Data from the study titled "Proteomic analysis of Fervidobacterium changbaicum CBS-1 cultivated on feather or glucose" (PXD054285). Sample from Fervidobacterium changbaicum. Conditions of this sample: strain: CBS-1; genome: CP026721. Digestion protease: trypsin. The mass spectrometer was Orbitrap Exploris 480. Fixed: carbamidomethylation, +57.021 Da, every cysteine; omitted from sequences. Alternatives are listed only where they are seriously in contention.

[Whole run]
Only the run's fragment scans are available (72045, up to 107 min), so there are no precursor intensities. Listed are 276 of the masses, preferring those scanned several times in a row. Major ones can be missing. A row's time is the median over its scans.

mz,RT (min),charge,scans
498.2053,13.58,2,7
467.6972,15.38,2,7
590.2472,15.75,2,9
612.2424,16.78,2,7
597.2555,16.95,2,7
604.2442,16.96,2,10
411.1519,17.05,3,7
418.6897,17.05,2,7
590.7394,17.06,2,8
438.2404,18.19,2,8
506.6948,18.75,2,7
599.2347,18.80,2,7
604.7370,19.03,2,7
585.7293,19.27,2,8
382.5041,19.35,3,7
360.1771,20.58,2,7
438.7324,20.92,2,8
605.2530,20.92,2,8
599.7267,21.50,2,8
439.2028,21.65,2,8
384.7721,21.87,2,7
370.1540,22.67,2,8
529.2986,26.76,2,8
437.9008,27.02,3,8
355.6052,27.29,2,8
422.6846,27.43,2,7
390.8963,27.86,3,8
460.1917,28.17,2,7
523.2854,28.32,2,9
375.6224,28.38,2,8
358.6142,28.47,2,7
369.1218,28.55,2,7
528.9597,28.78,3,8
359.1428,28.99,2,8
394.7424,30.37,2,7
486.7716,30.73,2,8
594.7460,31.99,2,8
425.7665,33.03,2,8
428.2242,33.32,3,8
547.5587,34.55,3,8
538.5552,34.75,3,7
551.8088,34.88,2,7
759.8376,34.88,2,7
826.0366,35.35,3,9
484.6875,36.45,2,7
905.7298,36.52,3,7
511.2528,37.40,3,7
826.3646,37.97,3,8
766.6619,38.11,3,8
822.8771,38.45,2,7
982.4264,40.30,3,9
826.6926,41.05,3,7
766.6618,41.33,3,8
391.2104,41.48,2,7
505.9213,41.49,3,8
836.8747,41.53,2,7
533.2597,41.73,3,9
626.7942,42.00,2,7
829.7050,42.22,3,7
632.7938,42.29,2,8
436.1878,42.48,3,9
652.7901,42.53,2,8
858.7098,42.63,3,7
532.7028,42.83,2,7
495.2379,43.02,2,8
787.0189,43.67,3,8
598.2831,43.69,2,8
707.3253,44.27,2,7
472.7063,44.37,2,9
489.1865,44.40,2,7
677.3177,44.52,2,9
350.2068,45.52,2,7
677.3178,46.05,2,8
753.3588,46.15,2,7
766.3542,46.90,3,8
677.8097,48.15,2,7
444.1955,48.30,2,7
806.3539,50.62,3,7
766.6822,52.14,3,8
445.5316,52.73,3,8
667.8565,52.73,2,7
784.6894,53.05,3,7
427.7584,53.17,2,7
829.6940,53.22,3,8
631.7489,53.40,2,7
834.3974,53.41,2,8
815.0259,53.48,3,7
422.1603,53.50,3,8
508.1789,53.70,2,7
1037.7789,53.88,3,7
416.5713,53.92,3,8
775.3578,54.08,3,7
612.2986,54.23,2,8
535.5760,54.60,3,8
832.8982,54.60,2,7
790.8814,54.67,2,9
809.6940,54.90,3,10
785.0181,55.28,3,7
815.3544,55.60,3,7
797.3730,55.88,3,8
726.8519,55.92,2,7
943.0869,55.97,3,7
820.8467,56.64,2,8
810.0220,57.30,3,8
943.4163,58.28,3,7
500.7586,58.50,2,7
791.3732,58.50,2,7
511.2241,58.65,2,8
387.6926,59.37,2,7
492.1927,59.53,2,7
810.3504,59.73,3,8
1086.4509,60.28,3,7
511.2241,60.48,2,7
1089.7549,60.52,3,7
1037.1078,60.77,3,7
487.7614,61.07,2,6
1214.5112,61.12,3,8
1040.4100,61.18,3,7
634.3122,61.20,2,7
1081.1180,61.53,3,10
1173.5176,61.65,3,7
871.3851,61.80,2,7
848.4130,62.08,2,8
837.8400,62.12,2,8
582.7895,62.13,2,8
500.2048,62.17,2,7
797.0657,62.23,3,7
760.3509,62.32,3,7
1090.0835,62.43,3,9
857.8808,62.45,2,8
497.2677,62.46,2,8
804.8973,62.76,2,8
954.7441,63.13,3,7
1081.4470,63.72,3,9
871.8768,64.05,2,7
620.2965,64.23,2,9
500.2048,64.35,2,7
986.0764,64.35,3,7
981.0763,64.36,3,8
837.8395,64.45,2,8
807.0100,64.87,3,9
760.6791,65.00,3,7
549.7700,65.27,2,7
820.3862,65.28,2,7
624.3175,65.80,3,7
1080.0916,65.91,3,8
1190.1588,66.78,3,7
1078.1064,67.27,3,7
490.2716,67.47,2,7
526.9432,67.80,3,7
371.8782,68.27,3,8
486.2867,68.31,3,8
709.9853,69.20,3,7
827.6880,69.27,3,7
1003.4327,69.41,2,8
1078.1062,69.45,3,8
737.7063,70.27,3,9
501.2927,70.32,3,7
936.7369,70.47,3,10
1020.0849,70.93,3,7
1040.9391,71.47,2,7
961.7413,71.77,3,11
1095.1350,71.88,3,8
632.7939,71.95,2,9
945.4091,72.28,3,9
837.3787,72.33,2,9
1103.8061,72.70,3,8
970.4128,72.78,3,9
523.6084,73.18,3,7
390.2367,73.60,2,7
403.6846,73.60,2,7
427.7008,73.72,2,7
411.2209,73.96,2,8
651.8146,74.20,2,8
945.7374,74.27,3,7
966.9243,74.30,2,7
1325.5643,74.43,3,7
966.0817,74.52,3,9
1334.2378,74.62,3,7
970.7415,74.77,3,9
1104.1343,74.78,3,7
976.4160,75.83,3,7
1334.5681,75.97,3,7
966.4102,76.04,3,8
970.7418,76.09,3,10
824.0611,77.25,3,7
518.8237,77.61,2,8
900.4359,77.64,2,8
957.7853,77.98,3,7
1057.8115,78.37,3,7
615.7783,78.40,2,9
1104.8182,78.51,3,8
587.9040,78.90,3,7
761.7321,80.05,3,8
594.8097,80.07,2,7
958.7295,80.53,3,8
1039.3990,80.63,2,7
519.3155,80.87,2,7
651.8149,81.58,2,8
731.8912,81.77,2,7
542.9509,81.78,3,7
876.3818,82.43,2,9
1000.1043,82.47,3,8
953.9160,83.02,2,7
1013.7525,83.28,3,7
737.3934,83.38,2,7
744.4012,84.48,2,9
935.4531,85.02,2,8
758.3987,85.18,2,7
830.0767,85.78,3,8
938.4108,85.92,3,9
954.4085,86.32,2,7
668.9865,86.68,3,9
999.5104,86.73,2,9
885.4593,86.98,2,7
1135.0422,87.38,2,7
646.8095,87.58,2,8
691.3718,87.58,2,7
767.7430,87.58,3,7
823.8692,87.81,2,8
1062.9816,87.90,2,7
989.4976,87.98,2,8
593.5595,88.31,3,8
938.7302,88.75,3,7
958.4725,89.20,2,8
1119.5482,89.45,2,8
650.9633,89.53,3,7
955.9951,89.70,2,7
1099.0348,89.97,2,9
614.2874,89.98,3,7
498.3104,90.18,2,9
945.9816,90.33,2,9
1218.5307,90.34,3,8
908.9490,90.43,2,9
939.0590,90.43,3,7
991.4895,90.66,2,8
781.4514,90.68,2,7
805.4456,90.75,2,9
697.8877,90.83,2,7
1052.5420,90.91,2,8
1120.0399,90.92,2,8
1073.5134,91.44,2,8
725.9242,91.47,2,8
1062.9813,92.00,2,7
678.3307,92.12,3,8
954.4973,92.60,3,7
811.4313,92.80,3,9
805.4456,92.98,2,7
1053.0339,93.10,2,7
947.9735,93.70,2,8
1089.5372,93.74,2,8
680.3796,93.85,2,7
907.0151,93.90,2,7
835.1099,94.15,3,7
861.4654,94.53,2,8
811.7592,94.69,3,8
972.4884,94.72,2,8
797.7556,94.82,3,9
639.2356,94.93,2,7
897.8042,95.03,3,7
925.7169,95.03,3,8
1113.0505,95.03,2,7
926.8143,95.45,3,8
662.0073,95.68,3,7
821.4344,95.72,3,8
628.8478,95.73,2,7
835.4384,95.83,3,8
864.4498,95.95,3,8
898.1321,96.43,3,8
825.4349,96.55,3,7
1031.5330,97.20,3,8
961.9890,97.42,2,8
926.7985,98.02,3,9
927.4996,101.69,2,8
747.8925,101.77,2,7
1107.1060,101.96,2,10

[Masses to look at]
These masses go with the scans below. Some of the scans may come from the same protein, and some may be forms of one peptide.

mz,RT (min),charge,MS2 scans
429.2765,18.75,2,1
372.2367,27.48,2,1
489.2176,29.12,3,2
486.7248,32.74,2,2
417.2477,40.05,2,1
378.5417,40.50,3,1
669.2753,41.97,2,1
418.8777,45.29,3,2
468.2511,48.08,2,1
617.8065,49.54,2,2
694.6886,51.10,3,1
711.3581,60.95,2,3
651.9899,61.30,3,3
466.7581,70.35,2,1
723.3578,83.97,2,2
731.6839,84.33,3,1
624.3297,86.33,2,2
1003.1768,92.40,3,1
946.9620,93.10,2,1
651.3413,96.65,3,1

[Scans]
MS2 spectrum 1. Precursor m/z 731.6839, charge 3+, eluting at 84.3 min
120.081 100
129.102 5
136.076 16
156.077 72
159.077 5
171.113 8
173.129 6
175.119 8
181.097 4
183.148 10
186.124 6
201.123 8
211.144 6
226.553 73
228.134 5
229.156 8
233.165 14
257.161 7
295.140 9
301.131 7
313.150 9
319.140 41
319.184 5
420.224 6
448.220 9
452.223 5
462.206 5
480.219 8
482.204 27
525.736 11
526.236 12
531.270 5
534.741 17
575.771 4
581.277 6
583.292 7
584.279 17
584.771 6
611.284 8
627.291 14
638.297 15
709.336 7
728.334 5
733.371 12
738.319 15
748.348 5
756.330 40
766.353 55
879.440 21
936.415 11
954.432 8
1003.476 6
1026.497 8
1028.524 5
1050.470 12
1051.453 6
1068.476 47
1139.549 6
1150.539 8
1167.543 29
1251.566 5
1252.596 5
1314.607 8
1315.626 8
What each peak is:
- 120.081: immonium F
- 136.076: immonium Y
- 156.077: y1
- 171.113: internal LG
- 228.134: internal AGV
- 295.140: internal PTN-H2O
- 301.131: y2-H2O
- 313.150: internal PTN
- 319.140: y2
- 452.223: a4
- 462.206: b4-H2O
- 480.219: b4
- 482.204: y3
- 525.736: b9-H2O²⁺
- 526.236: b9-NH3²⁺
- 534.741: b9²⁺
- 575.771: b10-NH3²⁺
- 581.277: y4
- 584.279: b10²⁺
- 627.291: b5
- 638.297: y5
- 709.336: y6
- 728.334: a6
- 738.319: b6-H2O
- 756.330: b6
- 766.353: y7
- 879.440: y8
- 936.415: b8-H2O
- 954.432: b8
- 1026.497: y9
- 1050.470: b9-H2O
- 1051.453: b9-NH3
- 1068.476: b9
- 1139.549: a10
- 1167.543: b10
- 1314.607: b11
Call: ENVHFEPTNVFLGAGVYYH
Confidence: high
From: Probable glycine dehydrogenase (decarboxylating) subunit 1 (gcvPA, A0ABX5QQR5)

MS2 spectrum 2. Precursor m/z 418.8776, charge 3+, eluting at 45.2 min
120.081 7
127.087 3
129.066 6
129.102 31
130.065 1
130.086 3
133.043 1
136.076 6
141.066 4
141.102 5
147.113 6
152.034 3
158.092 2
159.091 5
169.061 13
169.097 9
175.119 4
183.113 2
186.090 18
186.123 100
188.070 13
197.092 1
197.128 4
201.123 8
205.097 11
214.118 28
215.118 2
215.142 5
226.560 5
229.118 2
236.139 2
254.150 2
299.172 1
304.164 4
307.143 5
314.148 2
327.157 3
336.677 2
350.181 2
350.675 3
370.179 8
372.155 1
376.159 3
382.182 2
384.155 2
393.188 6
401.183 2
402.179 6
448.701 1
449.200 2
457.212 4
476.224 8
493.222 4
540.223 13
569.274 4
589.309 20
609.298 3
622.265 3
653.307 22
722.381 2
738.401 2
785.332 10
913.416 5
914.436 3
What each peak is:
- 129.102: y1-H2O
- 130.086: y1-NH3
- 133.043: immonium C(cam)
- 136.076: immonium Y
- 147.113: y1
- 159.091: immonium W
- 201.123: a2
- 229.118: b2
- 307.143: y2
- 448.701: y6-NH3²⁺
- 457.212: y6²⁺
- 493.222: y3
- 569.274: y8-H2O²⁺
- 622.265: y4
- 785.332: y5
- 913.416: y6
Call: VEIKYEWCK
Confidence: fairly high
From: 4Fe-4S dicluster domain-containing protein (CBS1_05670, A0AAE5XBQ8)

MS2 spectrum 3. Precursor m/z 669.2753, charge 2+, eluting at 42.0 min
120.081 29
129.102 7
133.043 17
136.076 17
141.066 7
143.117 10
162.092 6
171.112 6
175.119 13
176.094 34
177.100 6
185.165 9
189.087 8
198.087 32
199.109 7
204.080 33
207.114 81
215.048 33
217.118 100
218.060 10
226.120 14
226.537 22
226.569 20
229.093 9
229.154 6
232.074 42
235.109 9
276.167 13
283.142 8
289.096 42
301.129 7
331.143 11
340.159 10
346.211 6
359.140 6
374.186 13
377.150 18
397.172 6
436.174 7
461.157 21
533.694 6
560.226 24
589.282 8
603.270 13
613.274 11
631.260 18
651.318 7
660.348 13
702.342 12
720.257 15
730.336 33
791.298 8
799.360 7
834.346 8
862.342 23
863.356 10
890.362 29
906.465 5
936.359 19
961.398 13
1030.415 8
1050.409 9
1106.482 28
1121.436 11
What each peak is:
- 133.043: immonium C(cam)
- 136.076: immonium Y
- 199.109: y2-H2O
- 204.080: a2
- 217.118: y2
- 232.074: b2
- 289.096: b3
- 331.143: internal CGI
- 359.140: y3-H2O
- 377.150: y3
- 461.157: internal CYH
- 560.226: internal CYHV
- 613.274: y5
- 862.342: b7
- 936.359: y7
- 961.398: b8
- 1106.482: y9
- 1121.436: b9
Call: ACGICYHVCPT
Confidence: high
From: 4Fe-4S dicluster domain-containing protein (CBS1_05670, A0AAE5XBQ8)

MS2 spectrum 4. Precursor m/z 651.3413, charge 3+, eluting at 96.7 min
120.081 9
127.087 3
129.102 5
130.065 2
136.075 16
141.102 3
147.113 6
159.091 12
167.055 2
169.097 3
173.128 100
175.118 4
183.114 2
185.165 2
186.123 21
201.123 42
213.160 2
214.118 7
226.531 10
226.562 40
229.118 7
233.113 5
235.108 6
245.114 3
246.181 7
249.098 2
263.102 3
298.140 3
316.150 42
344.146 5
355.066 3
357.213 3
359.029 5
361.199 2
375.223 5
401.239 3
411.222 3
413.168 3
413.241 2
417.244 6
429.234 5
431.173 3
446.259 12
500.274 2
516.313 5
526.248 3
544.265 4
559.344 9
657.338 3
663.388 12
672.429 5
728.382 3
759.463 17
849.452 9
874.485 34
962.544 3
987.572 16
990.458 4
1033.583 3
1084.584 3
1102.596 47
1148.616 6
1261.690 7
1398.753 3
What each peak is:
- 120.081: immonium F
- 159.091: immonium W
- 175.118: y1
- 186.123: a2
- 214.118: b2
- 417.244: y3
- 516.313: y4
- 663.388: y5
- 849.452: y6
- 962.544: y7
- 990.458: b9
- 1033.583: y8
- 1148.616: y9
- 1261.690: y10
- 1398.753: y11
Call: NVNPEHLDALWFVLER
Confidence: high
From: UDP-N-acetylglucosamine 1-carboxyvinyltransferase (murA, A0ABX5QTG3)
Likely co-fragmented peptide: SLDLDSIIAEVK, 2+, precursor 651.86. Ions: y1 147.113, b2 201.123, y2 246.181, b3 316.150, y3 375.223, b4 429.234, y4 446.259, y5 559.344, y6 672.429, y7 759.463, y8 874.485, y9 987.572, y10 1102.596

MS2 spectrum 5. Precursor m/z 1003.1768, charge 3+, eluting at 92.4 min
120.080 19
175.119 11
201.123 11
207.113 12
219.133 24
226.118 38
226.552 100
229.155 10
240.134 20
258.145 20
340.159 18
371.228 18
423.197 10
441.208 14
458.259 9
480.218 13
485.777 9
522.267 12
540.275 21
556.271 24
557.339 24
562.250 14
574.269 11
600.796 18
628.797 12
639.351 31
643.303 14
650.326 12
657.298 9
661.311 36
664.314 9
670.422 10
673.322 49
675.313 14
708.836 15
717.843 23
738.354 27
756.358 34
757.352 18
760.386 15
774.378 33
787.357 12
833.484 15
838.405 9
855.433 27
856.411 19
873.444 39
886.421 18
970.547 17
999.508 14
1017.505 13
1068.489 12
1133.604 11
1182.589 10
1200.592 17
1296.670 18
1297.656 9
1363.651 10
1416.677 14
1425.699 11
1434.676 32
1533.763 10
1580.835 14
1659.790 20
Against scan 1, this peptide measures about 814.48 Da heavier. Shared peaks include that scan's b4 and b9. Shifted by that mass: that scan's y1 to 970.547 (y8 here), y2 to 1133.604 (y9 here), y3 to 1296.670 (y10 here), y7 to 1580.835 (y14 here).
What each peak is:
- 120.080: immonium F
- 175.119: y1
- 480.218: b4
- 485.777: y8²⁺
- 557.339: y5
- 670.422: y6
- 833.484: y7
- 856.411: b16²⁺
- 970.547: y8
- 1068.489: b9
- 1133.604: y9
- 1182.589: y21-NH3²⁺
- 1296.670: y10
- 1580.835: y14
Call: ENVHFEPTNVFLGAGVYYHYIPSVVR
Confidence: fairly high
From: Probable glycine dehydrogenase (decarboxylating) subunit 1 (gcvPA, A0ABX5QQR5)

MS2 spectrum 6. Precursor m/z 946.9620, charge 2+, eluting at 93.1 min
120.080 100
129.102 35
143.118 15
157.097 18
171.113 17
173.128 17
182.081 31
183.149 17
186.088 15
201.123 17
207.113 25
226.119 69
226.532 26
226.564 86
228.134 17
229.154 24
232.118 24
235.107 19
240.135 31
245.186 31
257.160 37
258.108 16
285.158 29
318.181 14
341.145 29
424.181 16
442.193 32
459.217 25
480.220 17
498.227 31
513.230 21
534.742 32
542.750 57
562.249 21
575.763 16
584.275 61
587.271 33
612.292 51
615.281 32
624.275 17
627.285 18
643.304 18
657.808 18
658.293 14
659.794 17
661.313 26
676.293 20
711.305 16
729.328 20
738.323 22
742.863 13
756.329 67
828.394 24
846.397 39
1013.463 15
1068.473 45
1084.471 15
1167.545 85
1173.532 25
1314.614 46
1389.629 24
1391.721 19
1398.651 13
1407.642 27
Compared with scan 1, the neutral mass is about 300.12 Da lighter. Recurring here: that scan's b4, b5, b6, b9, b9²⁺, b10, b10²⁺ and b11. Moved by the same mass: that scan's y3 to 182.081 (y1 here).
What each peak is:
- 120.080: immonium F
- 182.081: y1
- 186.088: internal GAG
- 228.134: internal AGV
- 285.158: internal GAGV
- 318.181: internal FLG
- 442.193: internal EPTN
- 480.220: b4
- 534.742: b9²⁺
- 575.763: b10-NH3²⁺
- 584.275: b10²⁺
- 627.285: b5
- 657.808: b11²⁺
- 738.323: b6-H2O
- 742.863: b13²⁺
- 756.329: b6
- 1068.473: b9
- 1167.545: b10
- 1314.614: b11
Call: ENVHFEPTNVFLGAGVY
Confidence: high
From: Probable glycine dehydrogenase (decarboxylating) subunit 1 (gcvPA, A0ABX5QQR5)

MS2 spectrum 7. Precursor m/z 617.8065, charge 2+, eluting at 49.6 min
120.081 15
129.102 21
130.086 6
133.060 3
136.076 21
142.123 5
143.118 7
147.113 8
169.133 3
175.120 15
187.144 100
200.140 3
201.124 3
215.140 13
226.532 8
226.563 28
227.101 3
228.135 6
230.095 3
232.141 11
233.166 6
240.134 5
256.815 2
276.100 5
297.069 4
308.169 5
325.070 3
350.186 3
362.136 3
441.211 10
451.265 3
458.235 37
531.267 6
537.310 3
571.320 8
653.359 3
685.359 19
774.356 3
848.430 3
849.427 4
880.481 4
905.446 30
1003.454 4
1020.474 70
What each peak is:
- 136.076: immonium Y
- 175.120: y1
- 187.144: a2
- 200.140: internal NI-CO
- 215.140: b2
- 227.101: internal PE
- 228.135: internal NI
- 232.141: y2
- 441.211: y4-NH3
- 458.235: y4
- 571.320: y5
- 685.359: y6
- 848.430: y7
- 849.427: y7 13C
- 905.446: y8
- 1003.454: b9
- 1020.474: y9
Call: TIDGYNIPEGR
Confidence: high
From: Probable glycine dehydrogenase (decarboxylating) subunit 1 (gcvPA, A0ABX5QQR5)

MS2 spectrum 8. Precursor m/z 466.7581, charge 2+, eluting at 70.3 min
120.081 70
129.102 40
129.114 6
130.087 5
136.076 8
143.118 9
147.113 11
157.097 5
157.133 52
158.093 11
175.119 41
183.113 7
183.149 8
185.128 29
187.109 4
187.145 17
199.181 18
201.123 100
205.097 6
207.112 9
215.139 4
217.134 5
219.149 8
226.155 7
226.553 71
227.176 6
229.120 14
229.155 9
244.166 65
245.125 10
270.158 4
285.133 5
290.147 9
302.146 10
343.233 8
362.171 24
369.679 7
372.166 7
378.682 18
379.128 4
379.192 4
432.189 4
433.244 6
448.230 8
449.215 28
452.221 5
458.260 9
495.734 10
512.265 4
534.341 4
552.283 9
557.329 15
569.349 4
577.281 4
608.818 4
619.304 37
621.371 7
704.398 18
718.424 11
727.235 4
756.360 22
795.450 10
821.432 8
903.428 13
What each peak is:
- 120.081: immonium F
- 129.102: y1-H2O
- 130.087: y1-NH3
- 147.113: y1
- 201.123: a2
- 226.155: y2-H2O
- 229.120: b2
- 244.166: y2
- 343.233: y3
- 362.171: internal FVD
- 458.260: y4
- 557.329: y5
- 704.398: y6
Call: DLFVDVPK
Confidence: high
From: Probable glycine dehydrogenase (decarboxylating) subunit 1 (gcvPA, A0ABX5QQR5)

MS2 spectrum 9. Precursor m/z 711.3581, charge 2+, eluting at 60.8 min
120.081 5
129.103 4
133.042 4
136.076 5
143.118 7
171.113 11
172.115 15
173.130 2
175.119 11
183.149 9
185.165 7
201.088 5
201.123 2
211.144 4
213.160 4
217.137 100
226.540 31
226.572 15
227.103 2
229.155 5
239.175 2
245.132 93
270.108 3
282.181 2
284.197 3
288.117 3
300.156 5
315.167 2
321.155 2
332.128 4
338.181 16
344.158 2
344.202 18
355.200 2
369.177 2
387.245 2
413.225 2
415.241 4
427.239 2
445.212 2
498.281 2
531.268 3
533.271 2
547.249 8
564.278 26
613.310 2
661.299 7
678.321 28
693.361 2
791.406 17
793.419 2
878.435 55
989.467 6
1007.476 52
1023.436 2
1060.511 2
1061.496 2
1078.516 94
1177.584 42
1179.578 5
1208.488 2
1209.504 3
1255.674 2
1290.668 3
What each peak is:
- 136.076: immonium Y
- 143.118: internal VA-CO
- 171.113: internal VA
- 173.130: internal SI-CO
- 175.119: y1
- 185.165: internal LV-CO
- 201.088: internal AE
- 201.123: internal SI
- 213.160: internal LV
- 217.137: a2
- 227.103: internal PE
- 245.132: b2
- 270.108: internal AES-H2O
- 284.197: internal LVA
- 288.117: internal AES
- 300.156: internal VAE
- 315.167: internal SIN
- 321.155: y2-NH3
- 338.181: y2
- 344.202: b3
- 387.245: a4
- 415.241: b4
- 547.249: y4-NH3
- 564.278: y4
- 661.299: y5-NH3
- 678.321: y5
- 791.406: y6
- 878.435: y7
- 989.467: y8-H2O
- 1007.476: y8
- 1060.511: y9-H2O
- 1061.496: y9-NH3
- 1078.516: y9
- 1177.584: y10
- 1290.668: y11
Call: MLVAESINPEYR
Confidence: high
From: Probable glycine dehydrogenase (decarboxylating) subunit 1 (gcvPA, A0ABX5QQR5)

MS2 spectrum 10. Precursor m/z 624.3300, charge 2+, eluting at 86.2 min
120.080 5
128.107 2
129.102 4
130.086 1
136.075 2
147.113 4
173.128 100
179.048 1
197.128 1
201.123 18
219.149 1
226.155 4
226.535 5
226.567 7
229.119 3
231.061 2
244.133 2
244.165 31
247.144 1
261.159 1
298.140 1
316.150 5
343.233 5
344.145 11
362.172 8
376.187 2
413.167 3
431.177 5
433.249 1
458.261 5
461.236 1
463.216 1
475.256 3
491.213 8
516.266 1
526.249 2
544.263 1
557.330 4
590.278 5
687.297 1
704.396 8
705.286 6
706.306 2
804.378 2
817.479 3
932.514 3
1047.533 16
Relative to scan 8, the neutral mass is about 315.14 Da heavier. Recurring here: scan 8's y1, y2, y3, y4, y5 and y6. Moved by the same mass: that scan's b2 to 544.263 (b5 here).
What each peak is:
- 120.080: immonium F
- 129.102: y1-H2O
- 130.086: y1-NH3
- 147.113: y1
- 173.128: a2
- 197.128: internal VP
- 201.123: b2
- 219.149: internal FV-CO
- 226.155: y2-H2O
- 229.119: internal ID
- 231.061: internal DD
- 244.165: y2
- 247.144: internal FV
- 261.159: internal LF
- 298.140: b3-H2O
- 316.150: b3
- 343.233: y3
- 344.145: internal IDD
- 362.172: internal FVD
- 376.187: internal DLF
- 413.167: b4-H2O
- 431.177: b4
- 458.261: y4
- 461.236: internal FVDV
- 475.256: internal DLFV
- 491.213: internal DDLF
- 516.266: a5
- 526.249: b5-H2O
- 544.263: b5
- 557.330: y5
- 704.396: y6
- 817.479: y7
- 932.514: y8
- 1047.533: y9
Call: SIDDLFVDVPK
Confidence: high
From: Probable glycine dehydrogenase (decarboxylating) subunit 1 (gcvPA, A0ABX5QQR5)

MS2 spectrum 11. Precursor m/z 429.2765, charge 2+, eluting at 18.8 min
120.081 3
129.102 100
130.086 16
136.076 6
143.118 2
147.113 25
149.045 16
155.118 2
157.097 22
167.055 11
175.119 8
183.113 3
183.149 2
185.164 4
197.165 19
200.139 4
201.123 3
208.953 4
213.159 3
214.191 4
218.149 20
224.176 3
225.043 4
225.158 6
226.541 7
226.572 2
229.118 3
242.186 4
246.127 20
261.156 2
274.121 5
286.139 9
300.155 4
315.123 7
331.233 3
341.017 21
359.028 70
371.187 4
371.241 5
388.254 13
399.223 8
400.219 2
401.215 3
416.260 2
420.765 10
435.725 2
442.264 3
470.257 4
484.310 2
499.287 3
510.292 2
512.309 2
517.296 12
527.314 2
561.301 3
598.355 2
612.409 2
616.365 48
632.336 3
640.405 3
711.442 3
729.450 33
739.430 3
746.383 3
What each peak is:
- 129.102: y1-H2O
- 130.086: y1-NH3
- 147.113: y1
- 200.139: y2-H2O
- 201.123: y2-NH3
- 214.191: a2
- 218.149: y2
- 224.176: b2-H2O
- 225.158: b2-NH3
- 242.186: b2
- 286.139: internal VEG
- 300.155: internal EGL
- 331.233: y3
- 388.254: y4
- 399.223: internal IVEG
- 420.765: precursor-NH3²⁺
- 499.287: y5-H2O
- 510.292: b5-NH3
- 517.296: y5
- 527.314: b5
- 598.355: y6-H2O
- 612.409: a6
- 616.365: y6
- 640.405: b6
- 711.442: b7
- 729.450: y7
Call: KIVEGLAK
Confidence: high
From: Probable glycine dehydrogenase (decarboxylating) subunit 1 (gcvPA, A0ABX5QQR5)

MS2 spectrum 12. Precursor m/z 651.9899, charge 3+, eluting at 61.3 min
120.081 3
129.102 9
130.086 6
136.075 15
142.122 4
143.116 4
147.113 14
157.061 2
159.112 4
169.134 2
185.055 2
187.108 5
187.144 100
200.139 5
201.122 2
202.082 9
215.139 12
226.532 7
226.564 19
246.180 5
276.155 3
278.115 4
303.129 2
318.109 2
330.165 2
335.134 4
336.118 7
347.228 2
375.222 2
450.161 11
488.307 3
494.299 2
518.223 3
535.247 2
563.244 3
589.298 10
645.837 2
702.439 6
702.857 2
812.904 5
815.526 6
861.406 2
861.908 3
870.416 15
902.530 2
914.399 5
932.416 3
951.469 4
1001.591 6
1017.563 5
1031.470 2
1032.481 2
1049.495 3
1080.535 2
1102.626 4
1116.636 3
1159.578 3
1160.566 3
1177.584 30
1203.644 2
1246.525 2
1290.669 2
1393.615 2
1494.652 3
Relative to scan 7, the neutral mass is about 719.35 Da heavier. Recurring here: that scan's b2. Moved by the same mass: that scan's y4 to 1177.584 (y10 here), y5 to 1290.669 (y11 here).
What each peak is:
- 120.081: immonium F
- 129.102: y1-H2O
- 130.086: y1-NH3
- 136.075: immonium Y
- 147.113: y1
- 187.144: a2
- 201.122: internal TV
- 215.139: b2
- 246.180: y2
- 278.115: internal YN
- 330.165: b3
- 335.134: internal GYN
- 336.118: internal DGY
- 347.228: y3
- 450.161: internal DGYN
- 494.299: y4
- 589.298: y10²⁺
- 645.837: y11²⁺
- 702.857: y12²⁺
- 812.904: y14²⁺
- 861.406: y15-H2O²⁺
- 861.908: y15-NH3²⁺
- 870.416: y15²⁺
- 1080.535: y9
- 1159.578: y10-H2O
- 1160.566: y10-NH3
- 1177.584: y10
- 1290.669: y11
Call: TIDGYNIPEGRDEFTVK
Confidence: high
From: Probable glycine dehydrogenase (decarboxylating) subunit 1 (gcvPA, A0ABX5QQR5)

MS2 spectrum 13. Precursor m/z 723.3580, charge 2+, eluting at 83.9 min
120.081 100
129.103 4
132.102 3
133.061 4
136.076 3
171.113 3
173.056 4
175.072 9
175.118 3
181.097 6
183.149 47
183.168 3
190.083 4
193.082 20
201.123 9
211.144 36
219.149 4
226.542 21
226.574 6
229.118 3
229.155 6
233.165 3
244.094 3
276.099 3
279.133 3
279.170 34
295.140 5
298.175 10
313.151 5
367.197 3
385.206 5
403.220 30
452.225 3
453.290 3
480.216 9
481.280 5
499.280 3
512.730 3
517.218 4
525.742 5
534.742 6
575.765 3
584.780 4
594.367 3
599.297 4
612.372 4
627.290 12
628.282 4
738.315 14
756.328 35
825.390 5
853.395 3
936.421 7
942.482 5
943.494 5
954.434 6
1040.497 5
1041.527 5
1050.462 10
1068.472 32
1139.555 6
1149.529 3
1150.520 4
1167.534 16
Against scan 6, this peptide measures about 447.21 Da lighter. Recurring here: that scan's b4, b5, b6, b9, b9²⁺ and b10.
What each peak is:
- 120.081: immonium F
- 132.102: y1
- 244.094: b2
- 279.170: y2
- 295.140: internal PTN-H2O
- 313.151: internal PTN
- 452.225: a4
- 480.216: b4
- 525.742: b9-H2O²⁺
- 534.742: b9²⁺
- 575.765: b10-NH3²⁺
- 599.297: a5
- 627.290: b5
- 738.315: b6-H2O
- 756.328: b6
- 825.390: a7
- 853.395: b7
- 936.421: b8-H2O
- 954.434: b8
- 1050.462: b9-H2O
- 1068.472: b9
- 1139.555: a10
- 1149.529: b10-H2O
- 1150.520: b10-NH3
- 1167.534: b10
Call: ENVHFEPTNVFL
Confidence: high
From: Probable glycine dehydrogenase (decarboxylating) subunit 1 (gcvPA, A0ABX5QQR5)

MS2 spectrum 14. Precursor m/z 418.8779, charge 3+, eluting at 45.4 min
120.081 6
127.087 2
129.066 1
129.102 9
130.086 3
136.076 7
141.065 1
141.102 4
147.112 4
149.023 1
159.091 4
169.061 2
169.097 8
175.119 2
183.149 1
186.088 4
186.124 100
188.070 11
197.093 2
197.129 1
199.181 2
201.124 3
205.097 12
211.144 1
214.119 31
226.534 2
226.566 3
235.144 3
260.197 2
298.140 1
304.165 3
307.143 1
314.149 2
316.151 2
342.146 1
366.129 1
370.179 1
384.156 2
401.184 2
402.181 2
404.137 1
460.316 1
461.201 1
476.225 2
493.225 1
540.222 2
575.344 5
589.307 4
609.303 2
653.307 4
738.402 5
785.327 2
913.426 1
Same precursor as scan 2 and at about the same time. Recurring here: scan 2's y1, y2, y3, y5 and y6.
What each peak is:
- 129.102: y1-H2O
- 130.086: y1-NH3
- 136.076: immonium Y
- 147.112: y1
- 159.091: immonium W
- 201.124: a2
- 307.143: y2
- 384.156: y5-H2O²⁺
- 493.225: y3
- 785.327: y5
- 913.426: y6
Call: VEIKYEWCK
Confidence: fairly high
From: 4Fe-4S dicluster domain-containing protein (CBS1_05670, A0AAE5XBQ8)

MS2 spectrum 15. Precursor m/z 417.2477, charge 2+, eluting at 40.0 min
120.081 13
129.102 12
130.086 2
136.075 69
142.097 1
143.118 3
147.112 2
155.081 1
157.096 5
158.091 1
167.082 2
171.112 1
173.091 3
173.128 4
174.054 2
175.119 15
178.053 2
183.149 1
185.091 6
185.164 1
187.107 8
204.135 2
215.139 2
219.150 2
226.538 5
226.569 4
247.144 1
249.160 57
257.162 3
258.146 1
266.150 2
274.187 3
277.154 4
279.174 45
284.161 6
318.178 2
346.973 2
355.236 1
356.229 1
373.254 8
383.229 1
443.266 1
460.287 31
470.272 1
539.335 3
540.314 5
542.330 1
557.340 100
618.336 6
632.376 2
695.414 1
What each peak is:
- 136.075: immonium Y
- 157.096: internal PS-CO
- 158.091: y1-NH3
- 167.082: internal PS-H2O
- 175.119: y1
- 185.091: internal PS
- 187.107: internal SV
- 249.160: a2
- 257.162: y2-NH3
- 266.150: internal PSV-H2O
- 274.187: y2
- 277.154: b2
- 279.174: y5²⁺
- 284.161: internal PSV
- 356.229: y3-NH3
- 373.254: y3
- 383.229: internal PSVV
- 460.287: y4
- 539.335: y5-H2O
- 540.314: y5-NH3
- 557.340: y5
Call: YIPSVVR
Confidence: high
From: Probable glycine dehydrogenase (decarboxylating) subunit 1 (gcvPA, A0ABX5QQR5)

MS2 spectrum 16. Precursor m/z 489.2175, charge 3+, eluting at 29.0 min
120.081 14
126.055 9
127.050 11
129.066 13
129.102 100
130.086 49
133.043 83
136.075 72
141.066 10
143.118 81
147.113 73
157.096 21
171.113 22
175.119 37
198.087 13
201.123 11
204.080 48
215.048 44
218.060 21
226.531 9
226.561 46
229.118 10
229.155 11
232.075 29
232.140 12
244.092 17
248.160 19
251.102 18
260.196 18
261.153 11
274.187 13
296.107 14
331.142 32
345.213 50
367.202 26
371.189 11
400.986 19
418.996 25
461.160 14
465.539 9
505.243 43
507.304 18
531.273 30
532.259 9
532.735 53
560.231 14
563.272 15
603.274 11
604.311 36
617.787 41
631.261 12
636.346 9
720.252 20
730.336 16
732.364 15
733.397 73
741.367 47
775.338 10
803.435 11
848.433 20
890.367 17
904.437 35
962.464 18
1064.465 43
Against scan 3, this peptide measures about 128.09 Da heavier. The peaks in common include scan 3's b2. Shifted by that mass: that scan's y2 to 345.213 (y3 here), y3 to 505.243 (y4 here), y5 to 741.367 (y6 here), y7 to 1064.465 (y8 here).
What each peak is:
- 129.102: y1-H2O
- 130.086: y1-NH3
- 133.043: immonium C(cam)
- 136.075: immonium Y
- 147.113: y1
- 204.080: a2
- 232.075: b2
- 248.160: y2
- 331.142: internal CGI
- 345.213: y3
- 371.189: y6²⁺
- 461.160: internal CYH
- 465.539: y11³⁺
- 505.243: y4
- 532.735: y8²⁺
- 560.231: internal CYHV
- 604.311: y5
- 617.787: y10²⁺
- 741.367: y6
- 904.437: y7
- 1064.465: y8
Call: ACGICYHVCPTK
Confidence: high
From: 4Fe-4S dicluster domain-containing protein (CBS1_05670, A0AAE5XBQ8)
Likely co-fragmented peptide: VGADYNDPEFKGR, 3+, precursor 489.90. Ions: b2 157.096, y1 175.119, y2 232.140, y4 507.304, y5 636.346, y6 733.397, y8 962.464

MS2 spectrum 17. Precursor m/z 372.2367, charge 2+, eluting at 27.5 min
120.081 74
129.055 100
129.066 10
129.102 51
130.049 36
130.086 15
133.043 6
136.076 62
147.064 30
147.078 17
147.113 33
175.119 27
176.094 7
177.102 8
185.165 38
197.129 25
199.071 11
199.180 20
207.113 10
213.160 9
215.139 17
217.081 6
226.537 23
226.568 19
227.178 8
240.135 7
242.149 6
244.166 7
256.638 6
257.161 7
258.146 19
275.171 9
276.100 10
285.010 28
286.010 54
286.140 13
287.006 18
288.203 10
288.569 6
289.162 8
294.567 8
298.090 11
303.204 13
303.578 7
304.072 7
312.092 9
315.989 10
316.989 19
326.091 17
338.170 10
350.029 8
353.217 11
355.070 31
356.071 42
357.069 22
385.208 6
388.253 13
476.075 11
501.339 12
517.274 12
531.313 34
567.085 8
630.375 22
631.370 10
What each peak is:
- 129.102: y1-H2O
- 130.086: y1-NH3
- 147.113: y1
- 185.165: a2
- 213.160: b2
- 531.313: y5
- 630.375: y6
Call: LVGVIDK
Confidence: very low
Next best: IVVEGVK, very low

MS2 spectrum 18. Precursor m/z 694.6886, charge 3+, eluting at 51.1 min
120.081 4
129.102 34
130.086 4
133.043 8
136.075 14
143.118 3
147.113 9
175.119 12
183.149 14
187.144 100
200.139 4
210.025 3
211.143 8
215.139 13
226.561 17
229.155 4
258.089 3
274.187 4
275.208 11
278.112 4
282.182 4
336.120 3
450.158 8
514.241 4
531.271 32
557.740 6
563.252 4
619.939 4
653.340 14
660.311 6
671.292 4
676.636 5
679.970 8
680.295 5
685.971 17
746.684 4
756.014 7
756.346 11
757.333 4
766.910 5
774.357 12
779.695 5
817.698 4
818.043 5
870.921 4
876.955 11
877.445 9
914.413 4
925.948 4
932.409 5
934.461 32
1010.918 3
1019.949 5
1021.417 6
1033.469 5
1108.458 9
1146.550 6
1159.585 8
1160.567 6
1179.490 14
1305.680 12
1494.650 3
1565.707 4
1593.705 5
Compared with scan 12, this peptide measures about 128.10 Da heavier. Shared peaks include that scan's b2 and y1. Shifted by that mass, divided by the ion's charge: that scan's y10 to 1305.680 (y11 here), y10²⁺ to 653.340 (y11²⁺ here), y12²⁺ to 766.910 (y13²⁺ here), y14²⁺ to 876.955 (y15²⁺ here), y15²⁺ to 934.461 (y16²⁺ here).
What each peak is:
- 120.081: immonium F
- 129.102: y1-H2O
- 130.086: y1-NH3
- 136.075: immonium Y
- 147.113: y1
- 187.144: a2
- 215.139: b2
- 275.208: y2
- 336.120: internal DGY
- 450.158: internal DGYN
- 653.340: y11²⁺
- 766.910: y13²⁺
- 876.955: y15²⁺
- 925.948: y16-NH3²⁺
- 934.461: y16²⁺
- 1305.680: y11
Call: TIDGYNIPEGRDEFTVKK
Confidence: fairly high
From: Probable glycine dehydrogenase (decarboxylating) subunit 1 (gcvPA, A0ABX5QQR5)

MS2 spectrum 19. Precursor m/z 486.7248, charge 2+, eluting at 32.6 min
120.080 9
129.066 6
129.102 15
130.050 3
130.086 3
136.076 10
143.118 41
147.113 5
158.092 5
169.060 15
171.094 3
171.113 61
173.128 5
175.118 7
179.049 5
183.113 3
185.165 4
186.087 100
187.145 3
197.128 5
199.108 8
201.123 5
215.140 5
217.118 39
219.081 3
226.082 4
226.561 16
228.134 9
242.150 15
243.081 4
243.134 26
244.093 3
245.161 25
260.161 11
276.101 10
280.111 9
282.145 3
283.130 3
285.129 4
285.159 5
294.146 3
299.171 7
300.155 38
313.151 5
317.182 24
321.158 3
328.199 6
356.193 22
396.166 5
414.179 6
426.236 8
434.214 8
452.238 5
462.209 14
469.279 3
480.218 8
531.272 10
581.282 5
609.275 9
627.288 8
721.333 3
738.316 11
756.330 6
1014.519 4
Relative to scan 13, this peptide measures about 473.27 Da lighter. Shared peaks include that scan's b2, b4, b5 and b6.
What each peak is:
- 120.080: immonium F
- 199.108: y2-H2O
- 217.118: y2
- 226.082: b2-H2O
- 244.093: b2
- 462.209: b4-H2O
- 480.218: b4
- 609.275: b5-H2O
- 627.288: b5
- 738.316: b6-H2O
- 756.330: b6
Call: ENVHFEPT
Confidence: fairly high
From: Probable glycine dehydrogenase (decarboxylating) subunit 1 (gcvPA, A0ABX5QQR5)

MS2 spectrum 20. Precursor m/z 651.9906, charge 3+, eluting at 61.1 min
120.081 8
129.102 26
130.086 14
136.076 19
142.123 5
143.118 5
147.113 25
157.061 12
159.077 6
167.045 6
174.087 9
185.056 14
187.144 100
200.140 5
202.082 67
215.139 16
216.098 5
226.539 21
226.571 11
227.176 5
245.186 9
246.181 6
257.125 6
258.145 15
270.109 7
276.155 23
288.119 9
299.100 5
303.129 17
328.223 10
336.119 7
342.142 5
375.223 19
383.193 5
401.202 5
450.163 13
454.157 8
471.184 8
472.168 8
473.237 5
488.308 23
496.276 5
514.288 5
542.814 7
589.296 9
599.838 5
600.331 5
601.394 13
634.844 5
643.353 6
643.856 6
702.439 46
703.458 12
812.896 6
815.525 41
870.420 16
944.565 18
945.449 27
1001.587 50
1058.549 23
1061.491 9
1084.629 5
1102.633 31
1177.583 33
Same precursor as scan 12 and at about the same time. The peaks in common include that scan's b2, y1, y2, y10, y10²⁺, y14²⁺ and y15²⁺.
What each peak is:
- 120.081: immonium F
- 129.102: y1-H2O
- 130.086: y1-NH3
- 136.076: immonium Y
- 147.113: y1
- 187.144: a2
- 215.139: b2
- 246.181: y2
- 336.119: internal DGY
- 450.163: internal DGYN
- 589.296: y10²⁺
- 812.896: y14²⁺
- 870.420: y15²⁺
- 1177.583: y10
Call: TIDGYNIPEGRDEFTVK
Confidence: fairly high
From: Probable glycine dehydrogenase (decarboxylating) subunit 1 (gcvPA, A0ABX5QQR5)

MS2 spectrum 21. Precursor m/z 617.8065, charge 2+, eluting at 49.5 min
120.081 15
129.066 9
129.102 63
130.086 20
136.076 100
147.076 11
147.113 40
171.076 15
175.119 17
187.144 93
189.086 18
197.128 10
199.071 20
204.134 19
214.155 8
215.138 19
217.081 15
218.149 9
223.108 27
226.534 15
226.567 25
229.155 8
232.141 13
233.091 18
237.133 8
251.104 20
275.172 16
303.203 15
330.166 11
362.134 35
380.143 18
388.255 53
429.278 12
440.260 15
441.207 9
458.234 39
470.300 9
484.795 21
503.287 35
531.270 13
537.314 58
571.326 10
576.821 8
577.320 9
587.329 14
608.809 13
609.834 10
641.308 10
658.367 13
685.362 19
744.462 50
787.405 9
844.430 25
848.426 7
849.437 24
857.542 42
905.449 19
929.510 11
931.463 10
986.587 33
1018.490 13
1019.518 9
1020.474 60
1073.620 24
The same precursor as scan 7 and at about the same time. Recurring here: that scan's y1, y2, y4, y5, y6, y7, y8 and y9.
What each peak is:
- 136.076: immonium Y
- 175.119: y1
- 187.144: a2
- 197.128: b2-H2O
- 215.138: b2
- 232.141: y2
- 330.166: b3
- 441.207: y4-NH3
- 458.234: y4
- 571.326: y5
- 608.809: precursor-H2O²⁺
- 685.362: y6
- 848.426: y7
- 905.449: y8
- 1020.474: y9
Call: TIDGYNIPEGR
Confidence: high
From: Probable glycine dehydrogenase (decarboxylating) subunit 1 (gcvPA, A0ABX5QQR5)

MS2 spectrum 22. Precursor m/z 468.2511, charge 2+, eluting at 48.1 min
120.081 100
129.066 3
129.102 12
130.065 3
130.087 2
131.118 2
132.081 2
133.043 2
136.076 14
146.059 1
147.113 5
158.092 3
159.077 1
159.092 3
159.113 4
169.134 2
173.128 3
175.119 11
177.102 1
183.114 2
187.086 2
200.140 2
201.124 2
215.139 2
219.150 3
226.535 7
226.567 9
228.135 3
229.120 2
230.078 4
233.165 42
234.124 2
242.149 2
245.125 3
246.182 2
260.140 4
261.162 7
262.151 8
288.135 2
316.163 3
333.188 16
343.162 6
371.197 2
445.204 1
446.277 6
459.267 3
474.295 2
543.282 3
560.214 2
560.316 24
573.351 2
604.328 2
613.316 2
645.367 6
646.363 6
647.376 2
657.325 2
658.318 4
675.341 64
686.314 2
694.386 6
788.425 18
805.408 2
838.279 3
What each peak is:
- 120.081: immonium F
- 158.092: y1-NH3
- 159.077: internal AS
- 175.119: y1
- 200.140: internal NI-CO
- 201.124: internal LD-CO
- 228.135: internal NI
- 229.120: internal LD
- 230.078: internal DN
- 233.165: a2
- 245.125: y2-NH3
- 261.162: b2
- 262.151: y2
- 316.163: y3-NH3
- 333.188: y3
- 343.162: internal LDN
- 560.316: y5
- 657.325: b6-NH3
- 658.318: y6-NH3
- 675.341: y6
- 788.425: y7
Call: FLDNIASR
Confidence: high
From: DUF1751 domain-containing protein (CBS1_02970, A0ABX5QR66)

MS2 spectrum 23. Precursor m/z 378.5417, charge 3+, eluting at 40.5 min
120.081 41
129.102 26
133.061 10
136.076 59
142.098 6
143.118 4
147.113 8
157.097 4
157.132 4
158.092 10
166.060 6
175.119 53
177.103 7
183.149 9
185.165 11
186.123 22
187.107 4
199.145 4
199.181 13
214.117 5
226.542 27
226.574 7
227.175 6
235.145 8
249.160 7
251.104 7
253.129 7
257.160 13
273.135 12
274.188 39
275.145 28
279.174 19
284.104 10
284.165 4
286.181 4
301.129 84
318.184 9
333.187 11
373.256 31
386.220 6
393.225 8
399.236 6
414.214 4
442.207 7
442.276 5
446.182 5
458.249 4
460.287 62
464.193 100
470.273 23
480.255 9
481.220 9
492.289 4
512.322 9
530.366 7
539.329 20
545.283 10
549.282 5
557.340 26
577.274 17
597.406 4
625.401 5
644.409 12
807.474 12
Against scan 15, this peptide measures about 300.12 Da heavier. The peaks in common include that scan's y1, y2, y3, y4, y5 and y5²⁺. Shifted by that mass: that scan's b2 to 577.274 (b4 here).
What each peak is:
- 136.076: immonium Y
- 158.092: y1-NH3
- 175.119: y1
- 187.107: internal SV
- 199.145: internal VV
- 257.160: y2-NH3
- 273.135: a2
- 274.188: y2
- 279.174: y5²⁺
- 301.129: b2
- 373.256: y3
- 414.214: internal HYI
- 442.276: y4-H2O
- 446.182: b3-H2O
- 460.287: y4
- 464.193: b3
- 480.255: b8²⁺
- 539.329: y5-H2O
- 549.282: a4
- 557.340: y5
- 577.274: b4
Call: YHYIPSVVR
Confidence: high
From: Probable glycine dehydrogenase (decarboxylating) subunit 1 (gcvPA, A0ABX5QQR5)

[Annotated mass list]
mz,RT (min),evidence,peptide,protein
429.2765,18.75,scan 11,KIVEGLAK,gcvPA
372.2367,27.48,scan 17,LVGVIDK (only a guess),-
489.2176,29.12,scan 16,ACGICYHVCPTK,4Fe-4S dicluster domain-containing protein (A0AAE5XBQ8)
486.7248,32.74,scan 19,ENVHFEPT,gcvPA
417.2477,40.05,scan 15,YIPSVVR,gcvPA
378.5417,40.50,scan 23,YHYIPSVVR,gcvPA
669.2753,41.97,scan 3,ACGICYHVCPT,4Fe-4S dicluster domain-containing protein (A0AAE5XBQ8)
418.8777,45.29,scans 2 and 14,VEIKYEWCK,4Fe-4S dicluster domain-containing protein (A0AAE5XBQ8)
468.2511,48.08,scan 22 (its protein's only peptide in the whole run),FLDNIASR,DUF1751 domain-containing protein (A0ABX5QR66) (rests on one peptide)
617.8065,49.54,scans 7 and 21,TIDGYNIPEGR,gcvPA
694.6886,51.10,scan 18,TIDGYNIPEGRDEFTVKK,gcvPA
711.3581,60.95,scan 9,MLVAESINPEYR,gcvPA
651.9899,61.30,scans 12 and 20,TIDGYNIPEGRDEFTVK,gcvPA
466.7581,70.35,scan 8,DLFVDVPK,gcvPA
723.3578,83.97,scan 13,ENVHFEPTNVFL,gcvPA
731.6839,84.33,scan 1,ENVHFEPTNVFLGAGVYYH,gcvPA
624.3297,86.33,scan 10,SIDDLFVDVPK,gcvPA
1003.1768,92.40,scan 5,ENVHFEPTNVFLGAGVYYHYIPSVVR,gcvPA
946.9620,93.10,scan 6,ENVHFEPTNVFLGAGVY,gcvPA
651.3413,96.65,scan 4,NVNPEHLDALWFVLER,murA

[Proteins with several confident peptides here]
- Scans 1, 5, 6, 7, 8, 9, 10, 11, 12, 13, 15, 18, 19, 20, 21 and 23: 14 peptides of Probable glycine dehydrogenase (decarboxylating) subunit 1 (gcvPA, A0ABX5QQR5). These scans cover residues 23-84 and 154-165 of its 441 residues.
- Scans 2, 3, 14 and 16: 3 peptides of 4Fe-4S dicluster domain-containing protein (CBS1_05670, A0AAE5XBQ8). These scans cover residues 8-28 of its 77 residues.